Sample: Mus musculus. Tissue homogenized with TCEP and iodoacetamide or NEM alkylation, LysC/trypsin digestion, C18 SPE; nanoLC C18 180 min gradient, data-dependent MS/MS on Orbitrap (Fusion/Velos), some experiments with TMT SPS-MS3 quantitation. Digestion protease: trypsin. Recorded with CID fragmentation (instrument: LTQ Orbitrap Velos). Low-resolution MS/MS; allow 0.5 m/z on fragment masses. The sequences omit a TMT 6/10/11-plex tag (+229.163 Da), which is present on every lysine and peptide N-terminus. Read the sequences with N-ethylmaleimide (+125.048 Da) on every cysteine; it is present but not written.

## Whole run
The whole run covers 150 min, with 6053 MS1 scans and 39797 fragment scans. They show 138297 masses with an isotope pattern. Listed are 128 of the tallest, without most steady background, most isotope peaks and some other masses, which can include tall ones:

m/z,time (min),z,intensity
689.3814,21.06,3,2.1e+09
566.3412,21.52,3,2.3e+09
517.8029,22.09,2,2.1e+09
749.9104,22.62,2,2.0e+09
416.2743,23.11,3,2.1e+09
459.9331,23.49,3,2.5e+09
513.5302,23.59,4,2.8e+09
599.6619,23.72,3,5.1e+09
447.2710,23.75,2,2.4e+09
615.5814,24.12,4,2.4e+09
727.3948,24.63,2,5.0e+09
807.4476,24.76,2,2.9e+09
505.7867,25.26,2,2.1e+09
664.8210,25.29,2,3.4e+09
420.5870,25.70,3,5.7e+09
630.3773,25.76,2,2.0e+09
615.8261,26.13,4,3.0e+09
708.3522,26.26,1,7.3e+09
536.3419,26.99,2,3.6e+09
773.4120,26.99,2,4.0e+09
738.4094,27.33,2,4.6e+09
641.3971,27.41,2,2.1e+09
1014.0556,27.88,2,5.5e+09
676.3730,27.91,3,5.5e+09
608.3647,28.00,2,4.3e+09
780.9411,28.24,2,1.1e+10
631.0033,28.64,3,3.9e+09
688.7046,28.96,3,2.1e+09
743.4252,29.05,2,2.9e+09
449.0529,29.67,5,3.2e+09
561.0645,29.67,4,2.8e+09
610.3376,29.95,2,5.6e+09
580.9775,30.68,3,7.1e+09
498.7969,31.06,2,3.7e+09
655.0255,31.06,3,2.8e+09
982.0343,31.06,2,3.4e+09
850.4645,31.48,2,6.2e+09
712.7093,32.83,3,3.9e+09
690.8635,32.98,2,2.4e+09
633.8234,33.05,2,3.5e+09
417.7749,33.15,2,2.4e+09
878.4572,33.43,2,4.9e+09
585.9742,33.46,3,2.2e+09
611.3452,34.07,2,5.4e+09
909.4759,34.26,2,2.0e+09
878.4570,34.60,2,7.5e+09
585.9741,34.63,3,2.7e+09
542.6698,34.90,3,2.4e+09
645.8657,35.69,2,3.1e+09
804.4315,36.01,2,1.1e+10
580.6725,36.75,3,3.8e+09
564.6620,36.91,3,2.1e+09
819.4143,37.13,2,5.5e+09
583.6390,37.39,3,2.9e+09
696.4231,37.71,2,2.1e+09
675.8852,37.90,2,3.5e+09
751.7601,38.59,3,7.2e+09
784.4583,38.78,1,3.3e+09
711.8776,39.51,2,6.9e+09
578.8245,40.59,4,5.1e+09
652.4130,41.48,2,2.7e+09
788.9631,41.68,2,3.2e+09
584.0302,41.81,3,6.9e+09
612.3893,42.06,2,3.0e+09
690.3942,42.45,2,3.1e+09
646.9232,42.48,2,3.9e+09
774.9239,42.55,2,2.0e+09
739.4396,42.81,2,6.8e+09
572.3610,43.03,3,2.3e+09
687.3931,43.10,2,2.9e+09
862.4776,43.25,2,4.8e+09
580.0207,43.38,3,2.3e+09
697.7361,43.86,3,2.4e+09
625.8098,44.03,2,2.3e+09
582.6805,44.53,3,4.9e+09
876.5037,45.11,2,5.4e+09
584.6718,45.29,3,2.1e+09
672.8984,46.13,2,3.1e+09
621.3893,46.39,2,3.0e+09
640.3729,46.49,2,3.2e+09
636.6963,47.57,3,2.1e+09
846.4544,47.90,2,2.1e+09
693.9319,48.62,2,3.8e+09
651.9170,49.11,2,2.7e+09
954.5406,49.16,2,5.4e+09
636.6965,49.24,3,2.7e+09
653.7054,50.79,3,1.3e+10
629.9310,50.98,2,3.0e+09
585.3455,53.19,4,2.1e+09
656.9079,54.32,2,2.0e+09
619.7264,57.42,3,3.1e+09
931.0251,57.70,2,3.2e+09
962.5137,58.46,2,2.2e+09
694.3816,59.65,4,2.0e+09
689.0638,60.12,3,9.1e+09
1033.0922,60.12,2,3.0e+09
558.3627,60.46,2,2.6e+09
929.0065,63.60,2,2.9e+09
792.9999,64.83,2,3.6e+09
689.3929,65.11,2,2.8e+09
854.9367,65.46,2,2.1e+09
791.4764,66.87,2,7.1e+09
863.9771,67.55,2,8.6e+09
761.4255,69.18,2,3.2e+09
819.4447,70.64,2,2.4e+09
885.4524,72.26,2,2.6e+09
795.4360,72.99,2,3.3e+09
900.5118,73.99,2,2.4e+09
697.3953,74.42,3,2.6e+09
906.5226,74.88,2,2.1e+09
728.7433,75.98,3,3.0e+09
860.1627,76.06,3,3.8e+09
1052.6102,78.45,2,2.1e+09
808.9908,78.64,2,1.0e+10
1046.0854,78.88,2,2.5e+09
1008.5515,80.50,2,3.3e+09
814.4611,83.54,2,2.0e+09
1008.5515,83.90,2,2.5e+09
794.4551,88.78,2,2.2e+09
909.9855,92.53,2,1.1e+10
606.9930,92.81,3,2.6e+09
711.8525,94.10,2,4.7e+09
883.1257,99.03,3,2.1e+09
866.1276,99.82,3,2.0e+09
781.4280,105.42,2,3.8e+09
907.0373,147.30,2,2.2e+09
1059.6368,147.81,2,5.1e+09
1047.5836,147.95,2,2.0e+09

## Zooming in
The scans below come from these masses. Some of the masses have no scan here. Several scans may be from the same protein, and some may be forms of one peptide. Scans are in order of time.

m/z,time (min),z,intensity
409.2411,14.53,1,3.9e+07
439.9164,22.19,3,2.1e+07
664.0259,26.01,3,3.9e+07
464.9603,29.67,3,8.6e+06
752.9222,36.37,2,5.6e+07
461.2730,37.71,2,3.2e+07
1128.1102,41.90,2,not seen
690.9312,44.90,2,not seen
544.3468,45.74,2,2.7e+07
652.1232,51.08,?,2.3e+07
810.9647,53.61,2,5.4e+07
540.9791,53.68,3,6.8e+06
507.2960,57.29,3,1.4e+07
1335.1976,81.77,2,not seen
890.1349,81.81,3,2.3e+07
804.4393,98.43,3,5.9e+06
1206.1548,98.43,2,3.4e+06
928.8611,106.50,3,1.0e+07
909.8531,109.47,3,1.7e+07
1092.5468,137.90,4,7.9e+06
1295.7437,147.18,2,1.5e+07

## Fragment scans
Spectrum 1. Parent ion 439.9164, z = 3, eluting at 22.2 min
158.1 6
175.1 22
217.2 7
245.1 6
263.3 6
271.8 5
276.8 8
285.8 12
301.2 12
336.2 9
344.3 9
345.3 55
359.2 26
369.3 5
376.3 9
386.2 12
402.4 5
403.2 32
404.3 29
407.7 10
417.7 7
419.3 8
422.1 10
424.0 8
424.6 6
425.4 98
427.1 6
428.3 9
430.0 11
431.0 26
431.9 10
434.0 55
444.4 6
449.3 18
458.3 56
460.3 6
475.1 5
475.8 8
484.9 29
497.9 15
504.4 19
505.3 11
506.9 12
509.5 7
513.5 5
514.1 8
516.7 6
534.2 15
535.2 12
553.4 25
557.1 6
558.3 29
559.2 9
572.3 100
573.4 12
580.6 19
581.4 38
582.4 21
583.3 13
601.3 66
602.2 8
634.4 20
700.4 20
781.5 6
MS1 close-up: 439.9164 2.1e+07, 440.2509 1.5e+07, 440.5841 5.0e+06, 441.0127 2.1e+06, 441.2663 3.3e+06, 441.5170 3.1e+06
First choice: RPSFPTPMR
Probability: 99%
Source protein: 3'-5' exoribonuclease HELZ2 (Helz2, E9QAM5)
Ions assigned: 158.1 (y(1)-NH3), 175.1 (y(1)), 285.8 (b(3)++), 301.2 (y(5)++), 359.2 (b(4)++), 386.2 (b(1)), 403.2 (y(3)), 407.7 (b(5)++), 434.0 (parent-H2O+++), 458.3 (b(6)++), 497.9 (b(7)-H2O++), 504.4 (y(4)), 506.9 (b(7)++), 553.4 (b(3)-NH3), 572.3 (b(8)++), 601.3 (y(5)), 602.2 (y(5) 13C)

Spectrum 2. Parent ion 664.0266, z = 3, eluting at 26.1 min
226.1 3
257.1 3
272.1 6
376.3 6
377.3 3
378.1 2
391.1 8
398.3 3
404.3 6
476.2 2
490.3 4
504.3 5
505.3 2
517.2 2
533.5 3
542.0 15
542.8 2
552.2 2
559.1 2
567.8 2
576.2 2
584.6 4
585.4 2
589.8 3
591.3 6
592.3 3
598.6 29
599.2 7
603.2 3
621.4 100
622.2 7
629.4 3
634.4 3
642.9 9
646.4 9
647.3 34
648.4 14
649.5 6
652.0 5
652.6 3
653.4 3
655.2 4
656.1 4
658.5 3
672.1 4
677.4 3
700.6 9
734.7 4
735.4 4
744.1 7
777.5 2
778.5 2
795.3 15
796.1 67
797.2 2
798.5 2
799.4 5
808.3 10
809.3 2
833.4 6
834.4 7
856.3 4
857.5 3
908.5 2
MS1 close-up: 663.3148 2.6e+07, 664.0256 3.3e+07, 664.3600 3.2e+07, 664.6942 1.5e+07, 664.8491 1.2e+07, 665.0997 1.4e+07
First choice: HFNNNPEIFGSQK
Probability: 99%
Source protein: RNA-binding protein 28 (Rbm28, Q8CGC6)
Ions assigned: 376.3 (y(1)), 504.3 (y(2)), 505.3 (y(2) 13C), 542.0 (b(7)++), 567.8 (y(8)++), 591.3 (y(3)), 592.3 (y(3) 13C), 598.6 (b(8)++), 648.4 (y(4)), 649.5 (y(4) 13C), 700.6 (b(10)++), 777.5 (y(5)-H2O), 795.3 (y(5)), 808.3 (b(12)++), 856.3 (b(5)), 857.5 (b(5) 13C), 908.5 (y(6))

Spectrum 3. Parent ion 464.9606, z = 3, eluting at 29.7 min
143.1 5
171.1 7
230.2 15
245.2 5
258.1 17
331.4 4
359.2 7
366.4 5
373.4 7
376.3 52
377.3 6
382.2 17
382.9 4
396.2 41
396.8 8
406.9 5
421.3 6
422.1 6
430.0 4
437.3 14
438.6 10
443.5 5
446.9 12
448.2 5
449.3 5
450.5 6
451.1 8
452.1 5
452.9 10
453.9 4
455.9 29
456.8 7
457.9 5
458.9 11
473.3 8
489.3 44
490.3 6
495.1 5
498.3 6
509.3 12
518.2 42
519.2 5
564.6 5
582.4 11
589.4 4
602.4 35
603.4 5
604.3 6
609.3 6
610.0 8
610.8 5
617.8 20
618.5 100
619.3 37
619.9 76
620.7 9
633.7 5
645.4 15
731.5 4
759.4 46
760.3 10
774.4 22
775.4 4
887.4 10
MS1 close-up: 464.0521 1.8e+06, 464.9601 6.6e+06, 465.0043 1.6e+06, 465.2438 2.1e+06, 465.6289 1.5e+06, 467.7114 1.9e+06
First choice: ERFELLK
Probability: 99%
Source protein: RNA-binding protein 28 (Rbm28, Q8CGC6)
Ions assigned: 258.1 (b(2)++), 359.2 (b(1)), 366.4 (y(4)++), 376.3 (y(1)), 377.3 (y(1) 13C), 396.2 (b(4)++), 452.9 (b(5)++), 458.9 (parent-H2O+++), 489.3 (y(2)), 490.3 (y(2) 13C), 498.3 (b(2)-NH3), 518.2 (y(6)++), 602.4 (y(3)), 603.4 (y(3) 13C), 645.4 (b(3)-NH3), 731.5 (y(4))

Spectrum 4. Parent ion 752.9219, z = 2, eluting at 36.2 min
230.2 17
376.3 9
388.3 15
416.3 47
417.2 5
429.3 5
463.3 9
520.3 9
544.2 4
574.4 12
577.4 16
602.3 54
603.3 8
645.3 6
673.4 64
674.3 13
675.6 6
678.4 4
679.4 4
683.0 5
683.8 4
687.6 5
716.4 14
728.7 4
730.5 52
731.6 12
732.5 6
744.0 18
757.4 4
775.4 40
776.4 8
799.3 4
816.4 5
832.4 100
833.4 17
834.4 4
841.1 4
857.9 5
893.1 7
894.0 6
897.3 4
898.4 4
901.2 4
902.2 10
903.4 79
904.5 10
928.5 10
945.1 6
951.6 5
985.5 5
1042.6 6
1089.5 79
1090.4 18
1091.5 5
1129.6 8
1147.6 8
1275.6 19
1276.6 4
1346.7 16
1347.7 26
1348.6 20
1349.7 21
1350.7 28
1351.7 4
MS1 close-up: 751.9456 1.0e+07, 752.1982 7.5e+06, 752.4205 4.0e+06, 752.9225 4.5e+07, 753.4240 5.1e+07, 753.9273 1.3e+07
First choice: WWAGPTGGSK
Probability: 99%
Source protein: Kelch domain-containing protein 7A (Klhdc7a, A2APT9)
Ions assigned: 376.3 (y(1)), 388.3 (a(1)), 416.3 (b(1)), 417.2 (b(1) 13C), 463.3 (y(2)), 520.3 (y(3)), 574.4 (a(2)), 577.4 (y(4)), 602.3 (b(2)), 603.3 (b(2) 13C), 645.3 (a(3)), 673.4 (b(3)), 674.3 (b(3) 13C), 678.4 (y(5)), 730.5 (b(4)), 731.6 (b(4) 13C), 744.0 (parent-H2O++), 757.4 (y(6)-H2O), 775.4 (y(6)), 776.4 (y(6) 13C), 832.4 (y(7)), 833.4 (y(7) 13C), 903.4 (y(8)), 904.5 (y(8) 13C), 928.5 (b(6)), 985.5 (b(7)), 1042.6 (b(8)), 1089.5 (y(9)), 1090.4 (y(9) 13C), 1129.6 (b(9))

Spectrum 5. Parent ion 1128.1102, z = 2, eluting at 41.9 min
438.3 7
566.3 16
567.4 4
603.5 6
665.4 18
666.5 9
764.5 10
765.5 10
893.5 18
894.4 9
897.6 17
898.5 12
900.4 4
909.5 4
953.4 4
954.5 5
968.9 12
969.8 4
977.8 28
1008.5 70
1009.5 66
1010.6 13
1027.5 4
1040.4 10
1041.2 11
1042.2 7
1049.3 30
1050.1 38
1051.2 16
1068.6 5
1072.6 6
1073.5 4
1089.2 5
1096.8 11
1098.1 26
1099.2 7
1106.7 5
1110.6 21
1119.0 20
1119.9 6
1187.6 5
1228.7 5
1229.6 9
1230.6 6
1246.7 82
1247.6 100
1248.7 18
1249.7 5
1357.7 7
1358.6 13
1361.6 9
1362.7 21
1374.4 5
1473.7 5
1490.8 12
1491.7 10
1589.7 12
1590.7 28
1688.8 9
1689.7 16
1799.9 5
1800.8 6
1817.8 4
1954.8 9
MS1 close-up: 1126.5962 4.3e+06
First choice: AHQVVEDGYEFFAKR selected as M+1
Probability: 99%
Source protein: Serine/threonine-protein phosphatase PP1-alpha catalytic subunit (Ppp1ca, P62137) (or a close relative)
Ions assigned: 438.3 (b(2)), 566.3 (b(3)), 567.4 (b(3) 13C), 603.5 (y(3)), 665.4 (b(4)), 666.5 (b(4) 13C), 764.5 (b(5)), 893.5 (b(6)), 894.4 (b(6) 13C), 897.6 (y(5)), 898.5 (y(5) 13C), 909.5 (y(13)++), 977.8 (y(14)++), 1008.5 (b(7)), 1229.6 (y(8)-NH3), 1230.6 (y(8)-NH3 13C), 1246.7 (y(8)), 1357.7 (b(10)), 1361.6 (y(9)), 1473.7 (y(10)-NH3), 1490.8 (y(10)), 1491.7 (y(10) 13C), 1589.7 (y(11)), 1688.8 (y(12)), 1799.9 (y(13)-NH3), 1800.8 (y(13)-NH3 13C)

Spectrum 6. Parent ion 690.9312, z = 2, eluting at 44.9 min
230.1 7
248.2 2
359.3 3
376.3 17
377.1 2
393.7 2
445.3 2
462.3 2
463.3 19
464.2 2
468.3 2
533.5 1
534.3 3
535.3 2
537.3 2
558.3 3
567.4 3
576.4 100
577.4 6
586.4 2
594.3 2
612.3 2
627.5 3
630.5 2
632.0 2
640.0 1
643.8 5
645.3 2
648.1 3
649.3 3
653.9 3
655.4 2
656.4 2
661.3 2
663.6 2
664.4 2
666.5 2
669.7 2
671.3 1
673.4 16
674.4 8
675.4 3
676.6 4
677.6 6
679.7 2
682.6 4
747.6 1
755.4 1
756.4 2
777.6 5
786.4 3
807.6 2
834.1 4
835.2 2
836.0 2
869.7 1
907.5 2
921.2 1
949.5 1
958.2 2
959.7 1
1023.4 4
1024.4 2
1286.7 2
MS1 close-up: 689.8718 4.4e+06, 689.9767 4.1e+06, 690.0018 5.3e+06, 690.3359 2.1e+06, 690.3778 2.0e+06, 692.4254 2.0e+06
First choice: FTVEVLSK
Probability: 90%
Source protein: 3'-5' exoribonuclease HELZ2 (Helz2, E9QAM5)
Ions assigned: 359.3 (y(1)-NH3), 376.3 (y(1)), 393.7 (y(5)-H2O++), 463.3 (y(2)), 464.2 (y(2) 13C), 558.3 (y(3)-H2O), 576.4 (y(3)), 786.4 (y(5)-H2O)

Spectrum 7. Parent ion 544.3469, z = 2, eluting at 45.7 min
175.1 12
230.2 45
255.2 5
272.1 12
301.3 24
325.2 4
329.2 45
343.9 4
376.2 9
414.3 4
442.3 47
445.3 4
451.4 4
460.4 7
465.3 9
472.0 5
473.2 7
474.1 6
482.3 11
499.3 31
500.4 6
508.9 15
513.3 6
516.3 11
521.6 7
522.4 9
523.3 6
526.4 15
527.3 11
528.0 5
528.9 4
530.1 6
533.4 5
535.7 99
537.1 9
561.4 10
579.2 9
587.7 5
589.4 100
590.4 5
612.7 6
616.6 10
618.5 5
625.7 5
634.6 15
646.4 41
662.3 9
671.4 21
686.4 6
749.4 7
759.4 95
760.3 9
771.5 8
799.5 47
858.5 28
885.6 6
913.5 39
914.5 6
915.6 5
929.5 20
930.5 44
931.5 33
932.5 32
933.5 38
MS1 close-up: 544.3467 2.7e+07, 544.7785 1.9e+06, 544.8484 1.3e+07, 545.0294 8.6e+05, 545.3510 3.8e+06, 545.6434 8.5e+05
First choice: VLFPINR
Probability: 99%
Source protein: 3'-5' exoribonuclease HELZ2 (Helz2, E9QAM5)
Ions assigned: 175.1 (y(1)), 272.1 (y(2)-NH3), 301.3 (a(1)), 329.2 (b(1)), 414.3 (a(2)), 442.3 (b(2)), 482.3 (y(4)-NH3), 499.3 (y(4)), 500.4 (y(4) 13C), 535.7 (parent-H2O++), 561.4 (a(3)), 589.4 (b(3)), 590.4 (b(3) 13C), 646.4 (y(5)), 686.4 (b(4)), 759.4 (y(6)), 760.3 (y(6) 13C), 799.5 (b(5)), 885.6 (a(6)), 913.5 (b(6)), 914.5 (b(6) 13C)

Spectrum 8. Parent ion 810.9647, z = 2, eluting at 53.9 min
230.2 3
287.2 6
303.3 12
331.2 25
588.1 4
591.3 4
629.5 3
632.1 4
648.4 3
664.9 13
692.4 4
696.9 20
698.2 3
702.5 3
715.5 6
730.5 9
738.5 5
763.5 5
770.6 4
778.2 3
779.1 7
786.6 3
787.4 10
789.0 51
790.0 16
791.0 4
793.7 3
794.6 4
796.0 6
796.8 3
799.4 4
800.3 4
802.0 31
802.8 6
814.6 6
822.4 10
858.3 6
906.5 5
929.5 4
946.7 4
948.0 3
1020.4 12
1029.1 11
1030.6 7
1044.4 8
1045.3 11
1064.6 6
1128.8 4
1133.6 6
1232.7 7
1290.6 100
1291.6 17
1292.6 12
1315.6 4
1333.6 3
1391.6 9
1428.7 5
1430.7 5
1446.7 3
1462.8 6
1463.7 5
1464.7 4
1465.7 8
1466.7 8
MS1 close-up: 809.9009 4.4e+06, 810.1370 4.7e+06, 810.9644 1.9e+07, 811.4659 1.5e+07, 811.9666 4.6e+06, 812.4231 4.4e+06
First choice: TPYTDVNIVTIR
Probability: 99%
Source protein: Isocitrate dehydrogenase [NAD] subunit alpha, mitochondrial (Idh3a, Q9D6R2)
Ions assigned: 303.3 (a(1)), 331.2 (b(1)), 591.3 (b(3)), 692.4 (b(4)), 715.5 (y(6)), 802.0 (parent-H2O++), 814.6 (y(7)), 906.5 (b(6)), 929.5 (y(8)), 1020.4 (b(7)), 1030.6 (y(9)), 1133.6 (b(8)), 1232.7 (b(9)), 1290.6 (y(11)), 1291.6 (y(11) 13C), 1333.6 (b(10)), 1428.7 (b(11)-H2O), 1446.7 (b(11))

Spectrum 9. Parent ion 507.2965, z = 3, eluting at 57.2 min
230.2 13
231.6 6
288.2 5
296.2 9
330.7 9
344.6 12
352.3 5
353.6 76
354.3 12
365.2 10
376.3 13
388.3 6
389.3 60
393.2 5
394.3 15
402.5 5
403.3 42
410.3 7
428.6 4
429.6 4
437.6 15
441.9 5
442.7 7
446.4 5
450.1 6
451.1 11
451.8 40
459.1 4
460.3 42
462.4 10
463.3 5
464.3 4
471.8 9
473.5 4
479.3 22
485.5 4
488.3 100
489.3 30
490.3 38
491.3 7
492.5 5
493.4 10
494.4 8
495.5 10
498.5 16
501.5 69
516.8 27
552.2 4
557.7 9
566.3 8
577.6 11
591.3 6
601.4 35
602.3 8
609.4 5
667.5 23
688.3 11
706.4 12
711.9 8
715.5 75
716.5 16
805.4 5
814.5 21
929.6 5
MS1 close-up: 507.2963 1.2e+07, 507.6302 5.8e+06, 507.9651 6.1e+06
Against scan 8, this peptide measures about 101.05 Da lighter. Shared peaks include that scan's y(6), y(7) and y(8). Shifted by that mass: scan 8's b(3) to 490.3 (b(2) here), b(4) to 591.3 (b(3) here), b(6) to 805.4 (b(5) here).
First choice: PYTDVNIVTIR
Probability: 99%
Source protein: Isocitrate dehydrogenase [NAD] subunit alpha, mitochondrial (Idh3a, Q9D6R2)
Ions assigned: 288.2 (y(2)), 353.6 (b(4)++), 389.3 (y(3)), 394.3 (b(5)-H2O++), 403.3 (b(5)++), 460.3 (b(6)++), 488.3 (y(4)), 489.3 (y(4) 13C), 490.3 (b(2)), 491.3 (b(2) 13C), 501.5 (parent-H2O+++), 516.8 (b(7)++), 566.3 (b(8)++), 591.3 (b(3)), 601.4 (y(5)), 602.3 (y(5) 13C), 688.3 (b(4)-H2O), 706.4 (b(4)), 715.5 (y(6)), 716.5 (y(6) 13C), 805.4 (b(5)), 814.5 (y(7)), 929.6 (y(8))

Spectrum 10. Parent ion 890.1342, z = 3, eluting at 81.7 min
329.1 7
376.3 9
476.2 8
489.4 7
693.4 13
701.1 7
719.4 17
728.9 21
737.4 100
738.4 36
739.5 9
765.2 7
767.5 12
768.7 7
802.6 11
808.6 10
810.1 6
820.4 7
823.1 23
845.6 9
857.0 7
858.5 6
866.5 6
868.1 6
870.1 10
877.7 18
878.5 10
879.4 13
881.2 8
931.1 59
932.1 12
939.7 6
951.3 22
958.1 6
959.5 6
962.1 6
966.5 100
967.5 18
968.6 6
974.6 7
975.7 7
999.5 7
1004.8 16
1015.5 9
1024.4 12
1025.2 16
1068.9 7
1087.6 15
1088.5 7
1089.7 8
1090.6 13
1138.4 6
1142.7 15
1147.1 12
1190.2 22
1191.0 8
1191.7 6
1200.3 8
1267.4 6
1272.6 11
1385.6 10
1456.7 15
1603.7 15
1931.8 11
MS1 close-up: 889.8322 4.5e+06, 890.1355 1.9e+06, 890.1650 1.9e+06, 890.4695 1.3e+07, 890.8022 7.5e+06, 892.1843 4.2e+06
First choice: AENETEALGQLAFQEAPPGTLPR
Probability: 90%
Source protein: Kelch domain-containing protein 7A (Klhdc7a, A2APT9)
Ions assigned: 693.4 (b(11)++), 719.4 (y(7)-H2O), 728.9 (b(12)++), 737.4 (y(7)), 738.4 (y(7) 13C), 802.6 (b(13)++), 808.6 (y(8)), 866.5 (b(14)++), 931.1 (b(15)++), 966.5 (b(16)++), 974.6 (b(7)), 1015.5 (b(17)++), 1087.6 (b(8)), 1088.5 (b(8) 13C), 1142.7 (b(20)++), 1190.2 (b(21)-H2O++), 1272.6 (b(10)), 1385.6 (b(11)), 1456.7 (b(12)), 1603.7 (b(13)), 1931.8 (b(16))

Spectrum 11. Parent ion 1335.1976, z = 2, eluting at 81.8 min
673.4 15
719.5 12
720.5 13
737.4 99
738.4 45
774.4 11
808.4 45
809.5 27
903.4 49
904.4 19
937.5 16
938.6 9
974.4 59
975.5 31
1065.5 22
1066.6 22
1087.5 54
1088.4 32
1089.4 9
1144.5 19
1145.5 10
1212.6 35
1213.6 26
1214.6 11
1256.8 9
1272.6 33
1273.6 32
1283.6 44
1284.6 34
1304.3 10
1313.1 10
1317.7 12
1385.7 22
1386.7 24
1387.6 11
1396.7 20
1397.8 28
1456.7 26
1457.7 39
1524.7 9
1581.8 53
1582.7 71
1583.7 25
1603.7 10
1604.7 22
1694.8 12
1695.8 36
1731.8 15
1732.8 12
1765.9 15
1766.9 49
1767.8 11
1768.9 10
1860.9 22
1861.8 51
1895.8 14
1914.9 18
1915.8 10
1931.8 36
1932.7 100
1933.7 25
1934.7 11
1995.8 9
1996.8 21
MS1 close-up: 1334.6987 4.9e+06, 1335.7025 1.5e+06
First choice: AENETEALGQLAFQEAPPGTLPR selected as M+1
Probability: 95%
Source protein: Kelch domain-containing protein 7A (Klhdc7a, A2APT9)
Ions assigned: 673.4 (b(4)), 737.4 (y(7)), 738.4 (y(7) 13C), 774.4 (b(5)), 808.4 (y(8)), 809.5 (y(8) 13C), 903.4 (b(6)), 904.4 (b(6) 13C), 937.5 (y(9)), 938.6 (y(9) 13C), 974.4 (b(7)), 975.5 (b(7) 13C), 1065.5 (y(10)), 1087.5 (b(8)), 1088.4 (b(8) 13C), 1144.5 (b(9)), 1145.5 (b(9) 13C), 1212.6 (y(11)), 1213.6 (y(11) 13C), 1272.6 (b(10)), 1273.6 (b(10) 13C), 1283.6 (y(12)), 1284.6 (y(12) 13C), 1385.7 (b(11)), 1396.7 (y(13)), 1456.7 (b(12)), 1524.7 (y(14)), 1581.8 (y(15)), 1603.7 (b(13)), 1694.8 (y(16)), 1731.8 (b(14)), 1732.8 (b(14) 13C), 1765.9 (y(17)), 1860.9 (b(15)), 1914.9 (b(16)-NH3), 1915.8 (b(16)-NH3 13C), 1931.8 (b(16))

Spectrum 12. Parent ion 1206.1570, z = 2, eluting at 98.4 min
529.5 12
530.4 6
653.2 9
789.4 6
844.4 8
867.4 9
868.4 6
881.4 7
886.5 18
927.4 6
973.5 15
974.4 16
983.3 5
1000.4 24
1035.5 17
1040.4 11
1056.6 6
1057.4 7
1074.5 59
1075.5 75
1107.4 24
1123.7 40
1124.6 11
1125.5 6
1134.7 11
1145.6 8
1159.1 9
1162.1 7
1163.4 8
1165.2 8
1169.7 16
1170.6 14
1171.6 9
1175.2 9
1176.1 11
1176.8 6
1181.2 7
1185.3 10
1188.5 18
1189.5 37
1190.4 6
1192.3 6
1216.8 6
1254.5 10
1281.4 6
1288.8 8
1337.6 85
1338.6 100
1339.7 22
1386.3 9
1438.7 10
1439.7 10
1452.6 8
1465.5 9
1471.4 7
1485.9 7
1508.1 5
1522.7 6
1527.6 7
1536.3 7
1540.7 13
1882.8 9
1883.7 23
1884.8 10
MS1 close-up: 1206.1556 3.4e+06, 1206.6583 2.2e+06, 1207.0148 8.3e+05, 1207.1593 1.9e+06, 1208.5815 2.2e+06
First choice: LWPFVSDPAPVPSSQAAVSAR
Probability: 99%
Source protein: Syntaxin-binding protein 2 (Stxbp2, Q64324)
Ions assigned: 789.4 (y(8)), 844.4 (a(5)), 973.5 (y(10)), 1035.5 (y(20)++), 1056.6 (b(7)-H2O), 1074.5 (b(7)), 1169.7 (y(12)), 1170.6 (y(12) 13C), 1337.6 (y(14)), 1438.7 (b(11)), 1439.7 (b(11) 13C), 1452.6 (y(15)), 1522.7 (y(16)-NH3), 1882.8 (y(19))

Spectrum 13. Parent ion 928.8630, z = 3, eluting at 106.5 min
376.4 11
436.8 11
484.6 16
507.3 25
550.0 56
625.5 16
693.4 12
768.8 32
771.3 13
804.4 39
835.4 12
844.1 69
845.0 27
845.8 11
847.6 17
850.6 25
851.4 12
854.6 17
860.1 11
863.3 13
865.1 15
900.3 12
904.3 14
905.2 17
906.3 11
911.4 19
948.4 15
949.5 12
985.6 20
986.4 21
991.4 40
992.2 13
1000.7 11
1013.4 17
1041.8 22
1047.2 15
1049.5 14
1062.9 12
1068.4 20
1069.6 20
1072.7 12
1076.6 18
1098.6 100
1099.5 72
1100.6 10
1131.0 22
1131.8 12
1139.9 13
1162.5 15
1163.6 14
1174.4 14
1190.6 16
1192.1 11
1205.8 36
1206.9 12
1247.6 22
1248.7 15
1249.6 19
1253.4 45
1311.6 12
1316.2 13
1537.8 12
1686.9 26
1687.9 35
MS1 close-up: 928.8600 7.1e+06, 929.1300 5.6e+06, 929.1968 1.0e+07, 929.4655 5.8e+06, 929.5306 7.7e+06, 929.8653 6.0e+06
First choice: GGVQTVTLIPGDGIGPEISASVMK
Probability: 90%
Source protein: Isocitrate dehydrogenase [NAD] subunit alpha, mitochondrial (Idh3a, Q9D6R2)
Ions assigned: 376.4 (y(1)), 507.3 (y(2)), 550.0 (b(9)++), 693.4 (y(4)), 844.1 (y(15)++), 851.4 (y(6)), 985.6 (b(8)), 1076.6 (y(8)-NH3), 1098.6 (b(9)), 1099.5 (b(9) 13C), 1139.9 (b(22)++), 1190.6 (y(9)), 1247.6 (y(10)), 1248.7 (y(10) 13C), 1249.6 (y(23)++), 1537.8 (b(14)), 1686.9 (y(15))

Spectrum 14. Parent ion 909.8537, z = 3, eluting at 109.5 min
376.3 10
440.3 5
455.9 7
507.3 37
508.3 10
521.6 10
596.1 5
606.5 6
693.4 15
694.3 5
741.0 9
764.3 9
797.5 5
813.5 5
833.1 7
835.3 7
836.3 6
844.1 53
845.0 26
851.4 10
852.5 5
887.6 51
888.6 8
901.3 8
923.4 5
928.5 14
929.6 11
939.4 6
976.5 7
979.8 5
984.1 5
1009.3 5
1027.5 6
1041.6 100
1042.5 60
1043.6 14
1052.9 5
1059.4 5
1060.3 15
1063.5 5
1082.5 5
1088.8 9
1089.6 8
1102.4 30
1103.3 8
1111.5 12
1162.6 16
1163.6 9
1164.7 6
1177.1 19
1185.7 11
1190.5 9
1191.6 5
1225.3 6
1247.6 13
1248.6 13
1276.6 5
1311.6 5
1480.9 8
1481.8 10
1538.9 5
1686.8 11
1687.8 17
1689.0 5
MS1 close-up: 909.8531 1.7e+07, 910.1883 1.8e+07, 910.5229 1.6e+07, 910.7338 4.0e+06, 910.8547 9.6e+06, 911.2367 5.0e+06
Compared with scan 13, this peptide measures about 57.03 Da lighter. Recurring here: scan 13's y(1), y(2), y(4), y(6), y(9), y(10), y(15) and y(15)++. Moved by the same mass, divided by the ion's charge: that scan's b(8) to 928.5 (b(7) here), b(9) to 1041.6 (b(8) here), b(14) to 1480.9 (b(13) here), b(22)++ to 1111.5 (b(21)++ here).
First choice: GVQTVTLIPGDGIGPEISASVMK
Probability: 90%
Source protein: Isocitrate dehydrogenase [NAD] subunit alpha, mitochondrial (Idh3a, Q9D6R2)
Ions assigned: 376.3 (y(1)), 507.3 (y(2)), 508.3 (y(2) 13C), 693.4 (y(4)), 694.3 (y(4) 13C), 741.0 (b(13)++), 764.3 (y(5)), 797.5 (b(6)-H2O), 844.1 (y(15)++), 851.4 (y(6)), 852.5 (y(6) 13C), 928.5 (b(7)), 1041.6 (b(8)), 1042.5 (b(8) 13C), 1111.5 (b(21)++), 1162.6 (y(21)-H2O++), 1177.1 (b(22)++), 1190.5 (y(9)), 1191.6 (y(9) 13C), 1247.6 (y(10)), 1480.9 (b(13)), 1686.8 (y(15))

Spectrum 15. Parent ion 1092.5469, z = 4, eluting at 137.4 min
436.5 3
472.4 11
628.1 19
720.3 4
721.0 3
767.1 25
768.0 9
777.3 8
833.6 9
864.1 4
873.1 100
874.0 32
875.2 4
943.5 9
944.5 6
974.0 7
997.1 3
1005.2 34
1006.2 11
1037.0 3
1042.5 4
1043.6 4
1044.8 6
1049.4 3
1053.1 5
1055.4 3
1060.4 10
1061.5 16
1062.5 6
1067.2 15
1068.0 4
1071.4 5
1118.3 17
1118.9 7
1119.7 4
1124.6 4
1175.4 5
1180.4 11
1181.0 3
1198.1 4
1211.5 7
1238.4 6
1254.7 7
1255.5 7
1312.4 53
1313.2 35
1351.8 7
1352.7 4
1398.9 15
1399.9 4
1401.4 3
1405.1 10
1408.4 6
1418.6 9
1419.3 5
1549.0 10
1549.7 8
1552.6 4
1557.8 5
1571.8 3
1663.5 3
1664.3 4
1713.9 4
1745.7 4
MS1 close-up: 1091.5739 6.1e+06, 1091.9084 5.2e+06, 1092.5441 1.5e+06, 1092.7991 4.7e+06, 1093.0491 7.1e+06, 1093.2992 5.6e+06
First choice: IMRPTDVPDQGLLCDLLWSDPDKDVQGWGENDR
Probability: 99%
Source protein: Serine/threonine-protein phosphatase PP1-alpha catalytic subunit (Ppp1ca, P62137)
Ions assigned: 472.4 (b(6)++), 628.1 (b(9)++), 767.1 (y(11)++), 777.3 (b(12)++), 833.6 (b(13)++ or y(7)), 873.1 (y(13)++), 943.5 (b(6)), 944.5 (b(6) 13C), 974.0 (y(15)++), 1005.2 (b(15)++), 1060.4 (y(9)), 1061.5 (b(16)++), 1067.2 (y(16)++), 1118.3 (b(17)++), 1180.4 (y(18)++), 1312.4 (b(20)++), 1408.4 (y(21)++), 1418.6 (b(22)++), 1663.5 (y(26)++)

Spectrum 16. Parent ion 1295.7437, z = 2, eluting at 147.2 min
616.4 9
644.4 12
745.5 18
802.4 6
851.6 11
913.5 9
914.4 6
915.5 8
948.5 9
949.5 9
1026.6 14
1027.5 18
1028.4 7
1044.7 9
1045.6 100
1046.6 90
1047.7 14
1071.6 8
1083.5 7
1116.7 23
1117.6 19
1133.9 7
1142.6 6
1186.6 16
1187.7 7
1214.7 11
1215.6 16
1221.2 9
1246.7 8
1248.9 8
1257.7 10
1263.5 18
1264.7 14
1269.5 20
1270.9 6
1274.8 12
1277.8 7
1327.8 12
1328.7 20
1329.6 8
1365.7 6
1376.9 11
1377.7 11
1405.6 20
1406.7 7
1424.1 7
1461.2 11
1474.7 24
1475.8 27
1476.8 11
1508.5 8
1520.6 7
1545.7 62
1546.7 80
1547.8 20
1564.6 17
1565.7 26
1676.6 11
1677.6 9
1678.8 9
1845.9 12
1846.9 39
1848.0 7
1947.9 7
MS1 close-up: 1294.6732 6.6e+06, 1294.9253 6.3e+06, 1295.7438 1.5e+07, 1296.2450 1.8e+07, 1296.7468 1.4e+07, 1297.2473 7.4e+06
First choice: TALETPALGMLFAPPGALYAK
Probability: 99%
Source protein: 3'-5' exoribonuclease HELZ2 (Helz2, E9QAM5)
Ions assigned: 616.4 (a(4)), 644.4 (b(4)), 745.5 (b(5)), 851.6 (y(6)), 913.5 (b(7)), 914.4 (b(7) 13C), 948.5 (y(7)), 1026.6 (b(8)), 1027.5 (y(8)-H2O), 1028.4 (y(8)-H2O 13C), 1045.6 (y(8)), 1083.5 (b(9)), 1116.7 (y(9)), 1117.6 (y(9) 13C), 1214.7 (b(10)), 1246.7 (y(10)-NH3), 1263.5 (y(10)), 1264.7 (y(10) 13C), 1327.8 (b(11)), 1376.9 (y(11)), 1474.7 (b(12)), 1475.8 (b(12) 13C), 1545.7 (b(13)), 1564.6 (y(13)), 1845.9 (y(16))

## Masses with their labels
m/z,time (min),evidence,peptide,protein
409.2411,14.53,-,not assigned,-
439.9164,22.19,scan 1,RPSFPTPMR,Helz2
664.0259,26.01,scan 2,HFNNNPEIFGSQK,Rbm28
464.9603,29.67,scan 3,ERFELLK,Rbm28
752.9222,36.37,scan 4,WWAGPTGGSK,Klhdc7a
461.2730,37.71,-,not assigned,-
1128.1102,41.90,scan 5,AHQVVEDGYEFFAKR selected as M+1,Ppp1ca (or a close relative)
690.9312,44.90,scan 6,FTVEVLSK,Helz2
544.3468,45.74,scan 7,VLFPINR,Helz2
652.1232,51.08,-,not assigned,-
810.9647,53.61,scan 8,TPYTDVNIVTIR,Idh3a
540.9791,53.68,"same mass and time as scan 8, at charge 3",TPYTDVNIVTIR,Idh3a
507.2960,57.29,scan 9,PYTDVNIVTIR,Idh3a
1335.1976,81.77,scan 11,AENETEALGQLAFQEAPPGTLPR selected as M+1,Klhdc7a
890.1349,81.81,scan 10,AENETEALGQLAFQEAPPGTLPR,Klhdc7a
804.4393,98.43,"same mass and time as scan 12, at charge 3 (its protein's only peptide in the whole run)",LWPFVSDPAPVPSSQAAVSAR,Stxbp2 (rests on one peptide)
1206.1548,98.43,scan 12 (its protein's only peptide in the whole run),LWPFVSDPAPVPSSQAAVSAR,Stxbp2 (rests on one peptide)
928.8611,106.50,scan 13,GGVQTVTLIPGDGIGPEISASVMK,Idh3a
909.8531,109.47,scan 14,GVQTVTLIPGDGIGPEISASVMK,Idh3a
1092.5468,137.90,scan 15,IMRPTDVPDQGLLCDLLWSDPDKDVQGWGENDR,Ppp1ca
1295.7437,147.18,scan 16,TALETPALGMLFAPPGALYAK,Helz2

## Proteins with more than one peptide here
- Scans 1, 6, 7 and 16: 4 peptides of 3'-5' exoribonuclease HELZ2 (Helz2, E9QAM5). These scans cover residues 79-87, 620-640, 1987-1993 and 2326-2333 of its 2947 residues.
- Scans 2 and 3: 2 peptides of RNA-binding protein 28 (Rbm28, Q8CGC6). These scans cover residues 457-463 and 549-561 of its 750 residues.
- Scans 4, 10 and 11: 2 peptides of Kelch domain-containing protein 7A (Klhdc7a, A2APT9). These scans cover residues 59-81 and 653-662 of its 773 residues.
- Scans 5 and 15: 2 peptides of Serine/threonine-protein phosphatase PP1-alpha catalytic subunit (Ppp1ca, P62137). These scans cover residues 189-221 and 247-261 of its 330 residues. 1 of the peptides could also come from a close relative.
- Scans 8, 9, 13 and 14: 4 peptides of Isocitrate dehydrogenase [NAD] subunit alpha, mitochondrial (Idh3a, Q9D6R2). These scans cover residues 29-52 and 135-146 of its 366 residues.